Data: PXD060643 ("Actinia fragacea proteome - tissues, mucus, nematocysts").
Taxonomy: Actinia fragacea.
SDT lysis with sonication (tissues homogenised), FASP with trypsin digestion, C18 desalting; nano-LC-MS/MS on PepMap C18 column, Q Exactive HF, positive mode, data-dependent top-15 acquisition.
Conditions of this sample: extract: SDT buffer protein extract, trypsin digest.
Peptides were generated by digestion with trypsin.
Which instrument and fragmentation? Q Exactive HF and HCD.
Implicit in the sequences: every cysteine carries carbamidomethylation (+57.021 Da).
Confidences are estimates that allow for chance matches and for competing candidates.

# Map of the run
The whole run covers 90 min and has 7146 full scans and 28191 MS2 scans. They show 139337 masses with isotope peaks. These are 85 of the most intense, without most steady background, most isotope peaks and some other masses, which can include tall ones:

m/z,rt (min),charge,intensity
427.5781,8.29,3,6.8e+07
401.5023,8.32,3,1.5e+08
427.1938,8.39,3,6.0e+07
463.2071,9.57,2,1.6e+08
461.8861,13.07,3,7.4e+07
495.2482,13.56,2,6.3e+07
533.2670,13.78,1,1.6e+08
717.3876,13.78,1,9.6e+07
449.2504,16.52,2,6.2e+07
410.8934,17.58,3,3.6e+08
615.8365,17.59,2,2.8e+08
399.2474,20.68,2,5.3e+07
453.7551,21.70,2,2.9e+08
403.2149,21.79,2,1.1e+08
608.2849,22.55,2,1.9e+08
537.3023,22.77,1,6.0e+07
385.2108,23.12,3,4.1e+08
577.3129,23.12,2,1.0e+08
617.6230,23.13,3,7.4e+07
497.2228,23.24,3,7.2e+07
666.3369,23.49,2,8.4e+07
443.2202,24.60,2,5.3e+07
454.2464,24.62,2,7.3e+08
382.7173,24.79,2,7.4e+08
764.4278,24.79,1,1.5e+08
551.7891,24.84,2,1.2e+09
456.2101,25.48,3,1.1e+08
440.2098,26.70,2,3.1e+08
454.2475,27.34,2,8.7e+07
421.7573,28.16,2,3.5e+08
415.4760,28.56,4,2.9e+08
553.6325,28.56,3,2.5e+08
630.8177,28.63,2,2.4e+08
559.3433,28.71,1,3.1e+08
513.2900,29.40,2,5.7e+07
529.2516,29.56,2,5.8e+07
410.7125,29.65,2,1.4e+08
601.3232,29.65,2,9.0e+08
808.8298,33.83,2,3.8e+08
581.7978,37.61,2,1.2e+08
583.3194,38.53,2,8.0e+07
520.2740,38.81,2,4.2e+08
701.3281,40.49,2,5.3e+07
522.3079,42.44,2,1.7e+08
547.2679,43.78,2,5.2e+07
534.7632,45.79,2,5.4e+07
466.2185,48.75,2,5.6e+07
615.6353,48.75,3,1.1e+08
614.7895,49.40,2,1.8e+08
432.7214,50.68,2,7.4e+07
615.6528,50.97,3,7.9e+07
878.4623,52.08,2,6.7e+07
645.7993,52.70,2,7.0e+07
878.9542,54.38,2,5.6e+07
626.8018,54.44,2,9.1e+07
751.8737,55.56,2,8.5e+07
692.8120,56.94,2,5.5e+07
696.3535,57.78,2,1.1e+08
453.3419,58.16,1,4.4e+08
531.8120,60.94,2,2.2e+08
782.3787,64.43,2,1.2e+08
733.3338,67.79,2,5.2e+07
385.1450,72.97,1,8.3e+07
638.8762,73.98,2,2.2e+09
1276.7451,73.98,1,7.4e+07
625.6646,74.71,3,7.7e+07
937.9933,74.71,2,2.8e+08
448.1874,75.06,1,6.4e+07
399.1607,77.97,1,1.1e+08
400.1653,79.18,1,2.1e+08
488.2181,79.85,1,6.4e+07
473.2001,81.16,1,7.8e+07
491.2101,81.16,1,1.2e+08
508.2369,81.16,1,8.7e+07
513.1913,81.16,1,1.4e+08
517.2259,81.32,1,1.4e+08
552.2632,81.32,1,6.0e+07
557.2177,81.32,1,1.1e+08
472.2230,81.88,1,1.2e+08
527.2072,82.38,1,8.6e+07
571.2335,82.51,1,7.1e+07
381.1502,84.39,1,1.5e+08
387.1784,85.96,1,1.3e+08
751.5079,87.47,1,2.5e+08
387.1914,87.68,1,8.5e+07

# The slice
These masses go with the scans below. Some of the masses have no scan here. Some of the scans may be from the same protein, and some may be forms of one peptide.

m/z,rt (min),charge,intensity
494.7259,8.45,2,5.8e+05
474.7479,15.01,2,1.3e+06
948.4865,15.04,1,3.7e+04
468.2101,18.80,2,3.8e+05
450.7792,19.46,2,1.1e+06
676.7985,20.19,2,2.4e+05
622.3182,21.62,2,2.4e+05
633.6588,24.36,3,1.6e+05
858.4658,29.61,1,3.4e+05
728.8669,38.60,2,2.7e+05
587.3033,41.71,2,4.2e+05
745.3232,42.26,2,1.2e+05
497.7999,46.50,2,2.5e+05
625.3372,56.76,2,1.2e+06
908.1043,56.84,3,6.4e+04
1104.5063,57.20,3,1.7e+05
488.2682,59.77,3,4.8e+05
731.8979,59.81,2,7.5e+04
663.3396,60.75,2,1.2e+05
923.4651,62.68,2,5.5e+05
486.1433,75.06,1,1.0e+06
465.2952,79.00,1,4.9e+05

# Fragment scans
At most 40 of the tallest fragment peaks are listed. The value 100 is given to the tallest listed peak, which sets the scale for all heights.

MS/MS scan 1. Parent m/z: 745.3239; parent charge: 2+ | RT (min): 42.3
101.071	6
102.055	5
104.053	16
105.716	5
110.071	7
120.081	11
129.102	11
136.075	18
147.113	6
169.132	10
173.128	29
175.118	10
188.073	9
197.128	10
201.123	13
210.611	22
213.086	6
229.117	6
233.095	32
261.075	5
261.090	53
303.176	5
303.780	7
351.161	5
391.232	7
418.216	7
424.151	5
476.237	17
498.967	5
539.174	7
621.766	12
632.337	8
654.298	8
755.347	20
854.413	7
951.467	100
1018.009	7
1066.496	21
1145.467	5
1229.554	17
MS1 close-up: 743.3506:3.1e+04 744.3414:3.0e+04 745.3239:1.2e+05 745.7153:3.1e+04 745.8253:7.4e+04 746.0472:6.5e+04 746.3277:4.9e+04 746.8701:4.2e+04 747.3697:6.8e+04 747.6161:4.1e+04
Ions assigned:
102.055  Imm-E
104.053  Imm-M
136.075  Imm-Y
169.132  int PV-CO
173.128  int VT-CO
175.118  y1
197.128  int PV
201.123  int VT
213.086  int DP
233.095  a2
261.090  b2
424.151  b3
476.237  y8^2
539.174  b4
654.298  y5
755.347  y6
854.413  y7
951.467  y8
1066.496  y9
1229.554  y10
Plausible peptides:
1. MEYDPVTGCYVR	99%

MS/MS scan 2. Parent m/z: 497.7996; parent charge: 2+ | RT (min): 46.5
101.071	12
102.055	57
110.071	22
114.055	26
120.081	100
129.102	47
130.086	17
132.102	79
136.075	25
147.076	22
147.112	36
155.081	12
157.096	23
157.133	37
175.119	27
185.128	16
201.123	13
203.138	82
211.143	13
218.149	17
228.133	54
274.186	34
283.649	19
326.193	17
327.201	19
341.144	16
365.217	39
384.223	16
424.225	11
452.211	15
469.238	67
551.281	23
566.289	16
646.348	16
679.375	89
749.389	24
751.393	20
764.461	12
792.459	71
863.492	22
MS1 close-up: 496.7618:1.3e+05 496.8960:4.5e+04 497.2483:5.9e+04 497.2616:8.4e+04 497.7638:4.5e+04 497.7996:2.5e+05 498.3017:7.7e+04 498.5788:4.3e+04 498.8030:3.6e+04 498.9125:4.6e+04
Ions assigned:
102.055  Imm-E
132.102  y1
185.128  y2-H2O
203.138  y2
283.649  b5^2
327.201  a3
341.144  int PEN
452.211  b4-NH3
469.238  b4
551.281  int PENPL
566.289  b5
679.375  b6
764.461  a7
792.459  b7
863.492  b8
Plausible peptides:
1. KPENPLIAI	99%

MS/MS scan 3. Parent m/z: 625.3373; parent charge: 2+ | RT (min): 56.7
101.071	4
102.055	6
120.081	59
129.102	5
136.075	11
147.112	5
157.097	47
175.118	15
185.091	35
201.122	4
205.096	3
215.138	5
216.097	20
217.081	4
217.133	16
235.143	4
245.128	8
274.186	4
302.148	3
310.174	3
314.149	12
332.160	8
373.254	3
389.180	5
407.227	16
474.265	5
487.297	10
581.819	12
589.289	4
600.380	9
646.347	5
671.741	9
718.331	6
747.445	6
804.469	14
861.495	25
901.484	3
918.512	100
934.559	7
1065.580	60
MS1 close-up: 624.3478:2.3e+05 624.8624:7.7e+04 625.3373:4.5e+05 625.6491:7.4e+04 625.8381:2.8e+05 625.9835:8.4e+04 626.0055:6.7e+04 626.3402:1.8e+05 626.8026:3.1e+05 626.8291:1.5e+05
Ions assigned:
120.081  Imm-F
157.097  a2
175.118  y1
185.091  b2
205.096  int FG
217.133  int PF-CO
245.128  int PF
274.186  y2
302.148  int PFG
314.149  b3-H2O
332.160  b3
373.254  y3
389.180  b4
487.297  y4
581.819  y11^2
600.380  y5
747.445  y6
804.469  y7
861.495  y8
901.484  y9-NH3
918.512  y9
1065.580  y10
Plausible peptides:
1. SPFGGGFINVVR	99%

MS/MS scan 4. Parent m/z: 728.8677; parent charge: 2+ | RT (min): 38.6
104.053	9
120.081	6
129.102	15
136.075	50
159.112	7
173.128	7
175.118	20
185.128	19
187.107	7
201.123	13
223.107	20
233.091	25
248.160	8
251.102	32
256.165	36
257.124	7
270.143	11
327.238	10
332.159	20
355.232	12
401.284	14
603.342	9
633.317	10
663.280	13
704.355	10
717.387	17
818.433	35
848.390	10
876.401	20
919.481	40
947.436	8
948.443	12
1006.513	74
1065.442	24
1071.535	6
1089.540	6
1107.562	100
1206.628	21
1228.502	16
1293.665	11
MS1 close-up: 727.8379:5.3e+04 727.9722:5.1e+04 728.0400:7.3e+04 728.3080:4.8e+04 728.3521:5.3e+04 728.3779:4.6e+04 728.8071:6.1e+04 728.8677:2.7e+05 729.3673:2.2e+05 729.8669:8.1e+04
Ions assigned:
136.075  Imm-Y
159.112  int SV-CO
173.128  int VT-CO
175.118  y1
187.107  int SV
201.123  int VT
223.107  a2
233.091  b2-H2O
251.102  b2
332.159  b3-H2O
401.284  y3
603.342  y5
717.387  y6
818.433  y7
919.481  y8
1006.513  y9
1089.540  y10-H2O
1107.562  y10
1206.628  y11
1293.665  y12
Plausible peptides:
1. YSVTSTTNSDLLR	99%

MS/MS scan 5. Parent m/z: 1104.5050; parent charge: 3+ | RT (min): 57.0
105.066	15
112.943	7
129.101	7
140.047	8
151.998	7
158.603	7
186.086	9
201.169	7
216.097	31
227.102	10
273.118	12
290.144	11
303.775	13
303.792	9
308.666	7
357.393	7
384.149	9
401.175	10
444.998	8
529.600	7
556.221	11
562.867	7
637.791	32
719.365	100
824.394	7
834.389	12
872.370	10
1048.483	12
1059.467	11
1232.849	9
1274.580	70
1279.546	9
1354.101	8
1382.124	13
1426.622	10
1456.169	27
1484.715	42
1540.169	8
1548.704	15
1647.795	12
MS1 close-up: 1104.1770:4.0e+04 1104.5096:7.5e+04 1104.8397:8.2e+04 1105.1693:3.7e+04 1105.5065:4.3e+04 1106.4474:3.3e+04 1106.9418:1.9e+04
Ions assigned:
186.086  int QG
216.097  b2
227.102  int PE
273.118  b3
384.149  b4-NH3
401.175  b4
556.221  int PEDVD
637.791  y12^2
719.365  y7
824.394  y15^2
834.389  y8
1048.483  y10
1059.467  b19-NH3^2
1274.580  y12
1354.101  y24^2
1456.169  y26^2
1484.715  y14
1540.169  y28-NH3^2
1548.704  y28^2
1647.795  y15
Plausible peptides:
1. SQGQFGYETSELHQ[Deamidated]AYPLPEDVDPSSVSSR	65%
2. SQGQFGYETSELHQAYPLPEDVDPSSVSSR picked at isotope +1	10%

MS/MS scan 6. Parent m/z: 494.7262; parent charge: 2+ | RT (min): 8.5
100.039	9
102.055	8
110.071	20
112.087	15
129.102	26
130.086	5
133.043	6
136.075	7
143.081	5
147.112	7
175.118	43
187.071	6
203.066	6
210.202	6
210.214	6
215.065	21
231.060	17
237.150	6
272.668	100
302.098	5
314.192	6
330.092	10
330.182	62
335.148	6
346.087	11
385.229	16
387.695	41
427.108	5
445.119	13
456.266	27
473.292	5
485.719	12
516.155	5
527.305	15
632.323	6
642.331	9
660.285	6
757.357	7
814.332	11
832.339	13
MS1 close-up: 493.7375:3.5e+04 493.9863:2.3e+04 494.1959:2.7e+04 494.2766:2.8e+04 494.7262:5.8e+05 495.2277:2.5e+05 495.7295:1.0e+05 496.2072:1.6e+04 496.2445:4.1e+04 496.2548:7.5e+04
Ions assigned:
100.039  b1
112.087  Imm-R-NH3
143.081  int AA
175.118  y1
187.071  a2
203.066  int DD-CO
215.065  b2
231.060  int DD
237.150  y4^2
272.668  y5^2
302.098  a3
314.192  y2-NH3
330.092  b3
330.182  y6^2
346.087  int DDD
385.229  y3-NH3
387.695  y7^2
427.108  b4-H2O
445.119  b4
456.266  y4-NH3
473.292  y4
485.719  precursor-H2O^2
516.155  b5
527.305  y5-NH3
642.331  y6-NH3
757.357  y7-NH3
814.332  b8
Plausible peptides:
1. [Acetyl]-GDDDAAARR	99%

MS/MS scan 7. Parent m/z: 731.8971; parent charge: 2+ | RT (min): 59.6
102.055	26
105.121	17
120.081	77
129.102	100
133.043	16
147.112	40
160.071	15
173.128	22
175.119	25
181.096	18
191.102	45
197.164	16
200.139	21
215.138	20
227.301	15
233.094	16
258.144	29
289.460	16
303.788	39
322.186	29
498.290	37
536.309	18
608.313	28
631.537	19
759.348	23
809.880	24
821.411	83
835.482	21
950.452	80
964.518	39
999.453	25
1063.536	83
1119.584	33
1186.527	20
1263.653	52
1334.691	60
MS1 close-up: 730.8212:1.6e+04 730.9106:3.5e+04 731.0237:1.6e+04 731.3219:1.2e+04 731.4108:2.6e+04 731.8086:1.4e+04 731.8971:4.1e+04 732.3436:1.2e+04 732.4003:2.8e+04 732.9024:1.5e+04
Ions assigned:
102.055  Imm-E
120.081  Imm-F
175.119  y1
200.139  b2
322.186  y2
821.411  y7
950.452  y8
1063.536  y9
1263.653  y11
1334.691  y12
Plausible peptides:
1. KASILEGLAEEFR	99%

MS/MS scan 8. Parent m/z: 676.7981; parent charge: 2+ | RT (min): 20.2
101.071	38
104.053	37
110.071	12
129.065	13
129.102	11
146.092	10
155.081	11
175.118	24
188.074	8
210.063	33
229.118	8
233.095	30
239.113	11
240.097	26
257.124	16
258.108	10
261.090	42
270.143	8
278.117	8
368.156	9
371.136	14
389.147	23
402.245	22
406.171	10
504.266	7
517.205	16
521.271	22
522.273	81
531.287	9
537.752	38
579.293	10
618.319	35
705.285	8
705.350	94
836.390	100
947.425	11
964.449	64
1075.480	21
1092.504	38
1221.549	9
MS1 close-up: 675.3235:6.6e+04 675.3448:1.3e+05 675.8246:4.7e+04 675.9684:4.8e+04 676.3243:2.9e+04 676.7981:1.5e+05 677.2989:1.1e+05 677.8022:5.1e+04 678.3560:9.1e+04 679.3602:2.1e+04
Ions assigned:
101.071  Imm-Q
104.053  Imm-M
175.118  y1
233.095  a2
240.097  int EQ-H2O
257.124  int QQ
258.108  int EQ
261.090  b2
371.136  b3-H2O
389.147  b3
402.245  y3
517.205  b4
531.287  y4
537.752  y9-H2O^2
618.319  y5
705.350  y6
836.390  y7
947.425  y8-NH3
964.449  y8
1075.480  y9-NH3
1092.504  y9
1221.549  y10
Plausible peptides:
1. MEQQMSSENIR	99%

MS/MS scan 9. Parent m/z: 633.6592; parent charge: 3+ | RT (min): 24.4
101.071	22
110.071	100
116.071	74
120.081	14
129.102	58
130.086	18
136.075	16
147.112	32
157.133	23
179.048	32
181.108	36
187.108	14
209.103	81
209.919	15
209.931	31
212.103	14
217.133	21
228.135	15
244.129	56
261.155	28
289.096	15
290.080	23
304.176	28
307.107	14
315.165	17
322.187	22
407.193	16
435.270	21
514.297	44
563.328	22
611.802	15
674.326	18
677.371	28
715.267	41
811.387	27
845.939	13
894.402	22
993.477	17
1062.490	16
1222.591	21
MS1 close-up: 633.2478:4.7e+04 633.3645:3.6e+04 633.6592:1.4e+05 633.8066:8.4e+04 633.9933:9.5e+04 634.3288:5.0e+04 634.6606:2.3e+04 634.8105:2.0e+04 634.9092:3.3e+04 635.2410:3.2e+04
Ions assigned:
101.071  Imm-Q
110.071  Imm-H
129.102  y1-H2O
130.086  y1-NH3
147.112  y1
181.108  a2
209.103  b2
212.103  int NP
244.129  y2-NH3
261.155  y2
304.176  b3-H2O
315.165  int NSL
322.187  b3
435.270  b4
514.297  y5
563.328  b5
611.802  y11^2
674.326  y6
677.371  b6
811.387  y7
845.939  y15^2
1222.591  y11
Plausible peptides:
1. HALLQNPNSLHCPGVNK	99%

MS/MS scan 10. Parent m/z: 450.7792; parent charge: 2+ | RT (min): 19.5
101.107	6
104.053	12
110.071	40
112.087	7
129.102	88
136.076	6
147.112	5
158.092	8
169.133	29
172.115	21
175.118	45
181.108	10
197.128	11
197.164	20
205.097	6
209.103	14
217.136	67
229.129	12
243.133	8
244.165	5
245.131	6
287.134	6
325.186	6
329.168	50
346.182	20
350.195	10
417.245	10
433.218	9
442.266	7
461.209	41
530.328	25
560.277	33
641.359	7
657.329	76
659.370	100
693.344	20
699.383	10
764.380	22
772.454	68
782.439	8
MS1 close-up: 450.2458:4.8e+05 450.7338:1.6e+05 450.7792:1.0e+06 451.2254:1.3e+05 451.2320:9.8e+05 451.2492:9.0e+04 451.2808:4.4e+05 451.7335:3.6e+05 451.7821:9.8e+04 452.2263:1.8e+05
Ions assigned:
101.107  a1
112.087  Imm-R-NH3
158.092  y1-NH3
175.118  y1
287.134  y2-NH3
417.245  y3
442.266  precursor-NH3^2
530.328  y4
641.359  y5-H2O
659.370  y5
772.454  y6
Plausible peptides:
1. KIEIIER	99%

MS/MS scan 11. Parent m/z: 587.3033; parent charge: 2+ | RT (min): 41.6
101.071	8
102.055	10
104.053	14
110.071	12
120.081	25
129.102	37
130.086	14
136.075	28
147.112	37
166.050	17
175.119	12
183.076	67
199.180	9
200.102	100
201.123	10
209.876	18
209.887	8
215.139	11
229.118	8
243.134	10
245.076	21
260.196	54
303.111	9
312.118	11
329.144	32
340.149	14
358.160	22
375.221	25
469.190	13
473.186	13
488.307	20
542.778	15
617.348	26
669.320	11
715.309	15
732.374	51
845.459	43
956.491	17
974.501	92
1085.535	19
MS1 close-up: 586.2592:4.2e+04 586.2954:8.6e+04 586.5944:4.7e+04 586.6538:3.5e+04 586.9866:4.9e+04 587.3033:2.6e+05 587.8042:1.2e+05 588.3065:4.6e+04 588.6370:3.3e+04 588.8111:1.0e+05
Ions assigned:
101.071  Imm-Q
102.055  Imm-E
129.102  y1-H2O
130.086  y1-NH3
147.112  y1
183.076  b2-NH3
200.102  b2
201.123  int LD-CO
215.139  int EL-CO
229.118  int LD
243.134  int EL
245.076  int DE
260.196  y2
312.118  b3-NH3
329.144  b3
340.149  int ELD-H2O
358.160  int ELD
375.221  y3
473.186  int DELD
488.307  y4
542.778  y9-H2O^2
617.348  y5
732.374  y6
845.459  y7
956.491  y8-H2O
974.501  y8
1085.535  y9-NH3
Plausible peptides:
1. AQELDELDLK	99%

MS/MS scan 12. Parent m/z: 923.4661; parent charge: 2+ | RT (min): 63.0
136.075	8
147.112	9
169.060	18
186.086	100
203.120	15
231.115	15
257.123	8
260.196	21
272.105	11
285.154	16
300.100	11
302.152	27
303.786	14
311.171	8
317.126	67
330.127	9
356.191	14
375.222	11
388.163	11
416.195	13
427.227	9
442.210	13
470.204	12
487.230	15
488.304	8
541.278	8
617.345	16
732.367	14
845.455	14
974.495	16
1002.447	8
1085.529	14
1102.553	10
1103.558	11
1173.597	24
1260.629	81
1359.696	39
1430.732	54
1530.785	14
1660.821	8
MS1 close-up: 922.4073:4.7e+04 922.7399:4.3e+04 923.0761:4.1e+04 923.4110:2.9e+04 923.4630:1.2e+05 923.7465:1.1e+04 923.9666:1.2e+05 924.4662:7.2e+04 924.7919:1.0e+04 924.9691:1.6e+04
Against scan 11, the neutral mass is about 672.33 Da heavier. Shared peaks include that scan's y1, y2, y3, y4, y5, y6, y7 and y8.
Ions assigned:
147.112  y1
169.060  b2-NH3
186.086  b2
203.120  int MV-CO
231.115  int MV
260.196  y2
300.100  b3-NH3
302.152  int MVA
317.126  b3
375.222  y3
416.195  b4
470.204  b5-NH3
487.230  b5
488.304  y4
617.345  y5
732.367  y6
845.455  y7
974.495  y8
1085.529  y9-NH3
1102.553  y9
1103.558  y9 13C
1173.597  y10
1260.629  y11
1359.696  y12
1430.732  y13
1660.821  y15
Plausible peptides:
1. GQMVAVSAQELDELDLK	99%

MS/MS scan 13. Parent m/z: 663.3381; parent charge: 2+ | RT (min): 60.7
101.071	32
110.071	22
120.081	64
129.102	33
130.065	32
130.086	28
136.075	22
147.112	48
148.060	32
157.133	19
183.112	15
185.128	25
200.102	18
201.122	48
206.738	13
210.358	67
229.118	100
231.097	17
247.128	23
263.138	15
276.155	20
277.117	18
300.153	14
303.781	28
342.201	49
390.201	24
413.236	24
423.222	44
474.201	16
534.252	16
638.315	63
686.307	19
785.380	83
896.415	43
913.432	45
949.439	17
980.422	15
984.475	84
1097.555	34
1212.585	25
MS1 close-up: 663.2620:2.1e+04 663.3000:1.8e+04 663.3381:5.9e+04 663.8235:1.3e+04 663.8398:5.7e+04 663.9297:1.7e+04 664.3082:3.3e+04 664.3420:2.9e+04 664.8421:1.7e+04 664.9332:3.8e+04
Ions assigned:
101.071  Imm-Q
120.081  Imm-F
129.102  y1-H2O
130.086  y1-NH3
147.112  y1
157.133  int LA-CO
185.128  int LA
200.102  int AQ
201.122  a2
229.118  b2
276.155  y2
277.117  int FQ[Deamidated]
300.153  int DLA
342.201  b3
413.236  b4
423.222  y3
534.252  y4-NH3
638.315  y5
785.380  y6
896.415  y7-NH3
913.432  y7
984.475  y8
1097.555  y9
1212.585  y10
Plausible peptides:
1. LDLAQFSQFQ[Deamidated]K	99%

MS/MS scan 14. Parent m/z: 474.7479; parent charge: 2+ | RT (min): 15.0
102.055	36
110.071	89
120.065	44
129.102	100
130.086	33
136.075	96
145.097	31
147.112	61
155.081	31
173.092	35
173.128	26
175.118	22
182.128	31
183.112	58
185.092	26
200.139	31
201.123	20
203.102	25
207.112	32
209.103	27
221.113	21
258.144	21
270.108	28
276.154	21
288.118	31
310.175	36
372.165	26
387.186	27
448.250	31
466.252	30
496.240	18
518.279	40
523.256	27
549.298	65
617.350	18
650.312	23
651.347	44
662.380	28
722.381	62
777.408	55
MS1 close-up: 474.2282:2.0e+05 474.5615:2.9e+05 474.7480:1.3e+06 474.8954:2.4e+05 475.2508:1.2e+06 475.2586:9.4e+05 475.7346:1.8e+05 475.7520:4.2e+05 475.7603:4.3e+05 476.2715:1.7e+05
Ions assigned:
102.055  a1
129.102  y1-H2O
130.086  y1-NH3
147.112  y1
203.102  a2
258.144  y2-H2O
276.154  y2
387.186  y3-H2O
518.279  y4
617.350  y5
Plausible peptides:
1. ETTVIEEK	85%

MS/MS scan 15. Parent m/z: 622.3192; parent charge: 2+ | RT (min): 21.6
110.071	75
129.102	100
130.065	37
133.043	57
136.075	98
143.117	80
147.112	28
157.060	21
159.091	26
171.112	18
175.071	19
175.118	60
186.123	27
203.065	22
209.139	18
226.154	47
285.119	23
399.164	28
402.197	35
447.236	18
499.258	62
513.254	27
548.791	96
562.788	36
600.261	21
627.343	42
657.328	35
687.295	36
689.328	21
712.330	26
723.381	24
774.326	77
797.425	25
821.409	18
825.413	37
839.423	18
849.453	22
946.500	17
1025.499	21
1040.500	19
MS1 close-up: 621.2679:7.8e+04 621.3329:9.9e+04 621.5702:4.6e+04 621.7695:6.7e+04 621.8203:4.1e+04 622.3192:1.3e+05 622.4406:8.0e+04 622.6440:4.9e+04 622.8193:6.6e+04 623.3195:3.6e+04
Ions assigned:
159.091  Imm-W
186.123  b2
399.164  int PDW
402.197  b4
513.254  b9^2
562.788  b10^2
627.343  b6
723.381  int PKPDWV
821.409  b8-H2O
825.413  y7-NH3
839.423  b8
1025.499  b9
1040.500  y9-H2O
Plausible peptides:
1. KGSEPKPDWVT	99%

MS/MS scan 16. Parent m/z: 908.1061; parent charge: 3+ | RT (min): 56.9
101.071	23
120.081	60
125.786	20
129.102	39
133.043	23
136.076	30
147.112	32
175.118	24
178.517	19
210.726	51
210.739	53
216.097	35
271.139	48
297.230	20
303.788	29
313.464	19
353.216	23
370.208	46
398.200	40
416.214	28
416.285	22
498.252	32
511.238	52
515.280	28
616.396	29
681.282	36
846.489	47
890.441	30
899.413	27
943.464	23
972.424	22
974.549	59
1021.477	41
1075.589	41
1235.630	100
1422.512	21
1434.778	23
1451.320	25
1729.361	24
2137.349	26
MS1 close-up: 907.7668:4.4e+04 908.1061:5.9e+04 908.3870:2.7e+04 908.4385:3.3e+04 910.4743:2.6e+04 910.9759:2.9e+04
Ions assigned:
101.071  a1
129.102  y1-H2O
133.043  Imm-C(cam)
147.112  y1
216.097  b2
398.200  b4-H2O
416.214  b4
416.285  y4
498.252  b5-NH3
515.280  b5
616.396  y6
846.489  y8
974.549  y10
1075.589  y11
1235.630  y12
Plausible peptides:
1. QSTVVCPAEN[Deamidated]GQTICTGATESLGIVK picked at isotope +1	85%
2. QSTVVCPAENGQ[Deamidated]TICTGATESLGIVK picked at isotope +1	5%

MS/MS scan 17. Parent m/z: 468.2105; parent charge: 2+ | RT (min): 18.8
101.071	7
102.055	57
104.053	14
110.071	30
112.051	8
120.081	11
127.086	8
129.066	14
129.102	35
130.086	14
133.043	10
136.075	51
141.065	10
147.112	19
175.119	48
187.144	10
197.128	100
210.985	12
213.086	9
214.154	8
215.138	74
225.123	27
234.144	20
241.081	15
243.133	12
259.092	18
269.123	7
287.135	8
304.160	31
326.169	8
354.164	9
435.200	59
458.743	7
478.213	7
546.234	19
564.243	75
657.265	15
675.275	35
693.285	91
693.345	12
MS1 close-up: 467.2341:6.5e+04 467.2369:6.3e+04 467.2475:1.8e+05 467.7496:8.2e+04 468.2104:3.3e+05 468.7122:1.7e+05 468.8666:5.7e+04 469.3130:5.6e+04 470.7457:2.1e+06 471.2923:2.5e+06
Ions assigned:
102.055  a1
104.053  Imm-M
175.119  y1
215.138  a2
225.123  b2-H2O
241.081  int EE-H2O
243.133  b2
259.092  int EE
287.135  y2-NH3
304.160  y2
354.164  b3-H2O
435.200  y3
546.234  y4-H2O
564.243  y4
675.275  y5-H2O
693.285  y5
Plausible peptides:
1. ELEEMER	95%

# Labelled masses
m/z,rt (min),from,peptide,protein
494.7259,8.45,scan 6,[Acetyl]-GDDDAAARR,Zinc finger CCCH domain-containing protein 13-like isoform X3 (A0A6P8JD34)
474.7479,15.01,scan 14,ETTVIEEK,Trichohyalin-like isoform X1 (A0A6P8IMB6)
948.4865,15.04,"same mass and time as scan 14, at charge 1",ETTVIEEK,Trichohyalin-like isoform X1 (A0A6P8IMB6)
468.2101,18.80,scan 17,ELEEMER,Trichohyalin-like isoform X1 (A0A6P8IMB6)
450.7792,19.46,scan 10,KIEIIER,Trichohyalin-like isoform X1 (A0A6P8IMB6)
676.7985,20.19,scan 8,MEQQMSSENIR,Trichohyalin-like isoform X1 (A0A6P8IMB6)
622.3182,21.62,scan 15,KGSEPKPDWVT,Zinc finger CCCH domain-containing protein 13-like isoform X3 (A0A6P8JD34)
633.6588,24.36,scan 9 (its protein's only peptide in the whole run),HALLQNPNSLHCPGVNK,Uncharacterized protein LOC116289652 (A0A6P8HII3) (rests on one peptide)
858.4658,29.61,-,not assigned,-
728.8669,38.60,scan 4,YSVTSTTNSDLLR,Trichohyalin-like isoform X1 (A0A6P8IMB6)
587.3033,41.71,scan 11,AQELDELDLK,Zinc finger CCCH domain-containing protein 13-like isoform X3 (A0A6P8JD34)
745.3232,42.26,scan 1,MEYDPVTGCYVR,Trichohyalin-like isoform X1 (A0A6P8IMB6)
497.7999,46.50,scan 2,KPENPLIAI,Zinc finger CCCH domain-containing protein 13-like isoform X3 (A0A6P8JD34)
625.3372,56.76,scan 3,SPFGGGFINVVR,Zinc finger CCCH domain-containing protein 13-like isoform X3 (A0A6P8JD34)
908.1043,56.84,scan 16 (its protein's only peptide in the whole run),QSTVVCPAEN[Deamidated]GQTICTGATESLGIVK picked at isotope +1,Uncharacterized protein LOC116289652 (A0A6P8HII3) (rests on one peptide)
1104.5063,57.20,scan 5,SQGQFGYETSELHQ[Deamidated]AYPLPEDVDPSSVSSR (uncertain),"Protein lethal(2)essential for life-like (A0A6P8I5Z7), if the peptide is right"
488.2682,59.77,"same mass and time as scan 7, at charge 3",KASILEGLAEEFR,Zinc finger CCCH domain-containing protein 13-like isoform X3 (A0A6P8JD34)
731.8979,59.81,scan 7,KASILEGLAEEFR,Zinc finger CCCH domain-containing protein 13-like isoform X3 (A0A6P8JD34)
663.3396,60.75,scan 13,LDLAQFSQFQ[Deamidated]K,Trichohyalin-like isoform X1 (A0A6P8IMB6)
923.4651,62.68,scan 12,GQMVAVSAQELDELDLK,Zinc finger CCCH domain-containing protein 13-like isoform X3 (A0A6P8JD34)
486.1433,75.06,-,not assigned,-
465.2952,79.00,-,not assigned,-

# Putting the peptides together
- Scans 1, 4, 8, 10, 13, 14 and 17: 7 peptides of Trichohyalin-like isoform X1 (LOC116302387, A0A6P8IMB6, Actinia tenebrosa). These scans cover residues 276-287, 755-767, 1773-1779, 1810-1820, 1841-1847, 2025-2035 and 2538-2545 of its 2645 residues.
- Scans 2, 3, 6, 7, 11, 12 and 15: 7 peptides of Zinc finger CCCH domain-containing protein 13-like isoform X3 (LOC116309075, A0A6P8JD34, Actinia tenebrosa). These scans cover residues 2-10, 173-185, 195-211, 285-296, 315-325 and 329-337 of its 414 residues.
- Scans 9 and 16: 2 peptides of Uncharacterized protein LOC116289652 (LOC116289652, A0A6P8HII3, Actinia tenebrosa). These scans cover residues 436-452 and 495-520 of its 812 residues.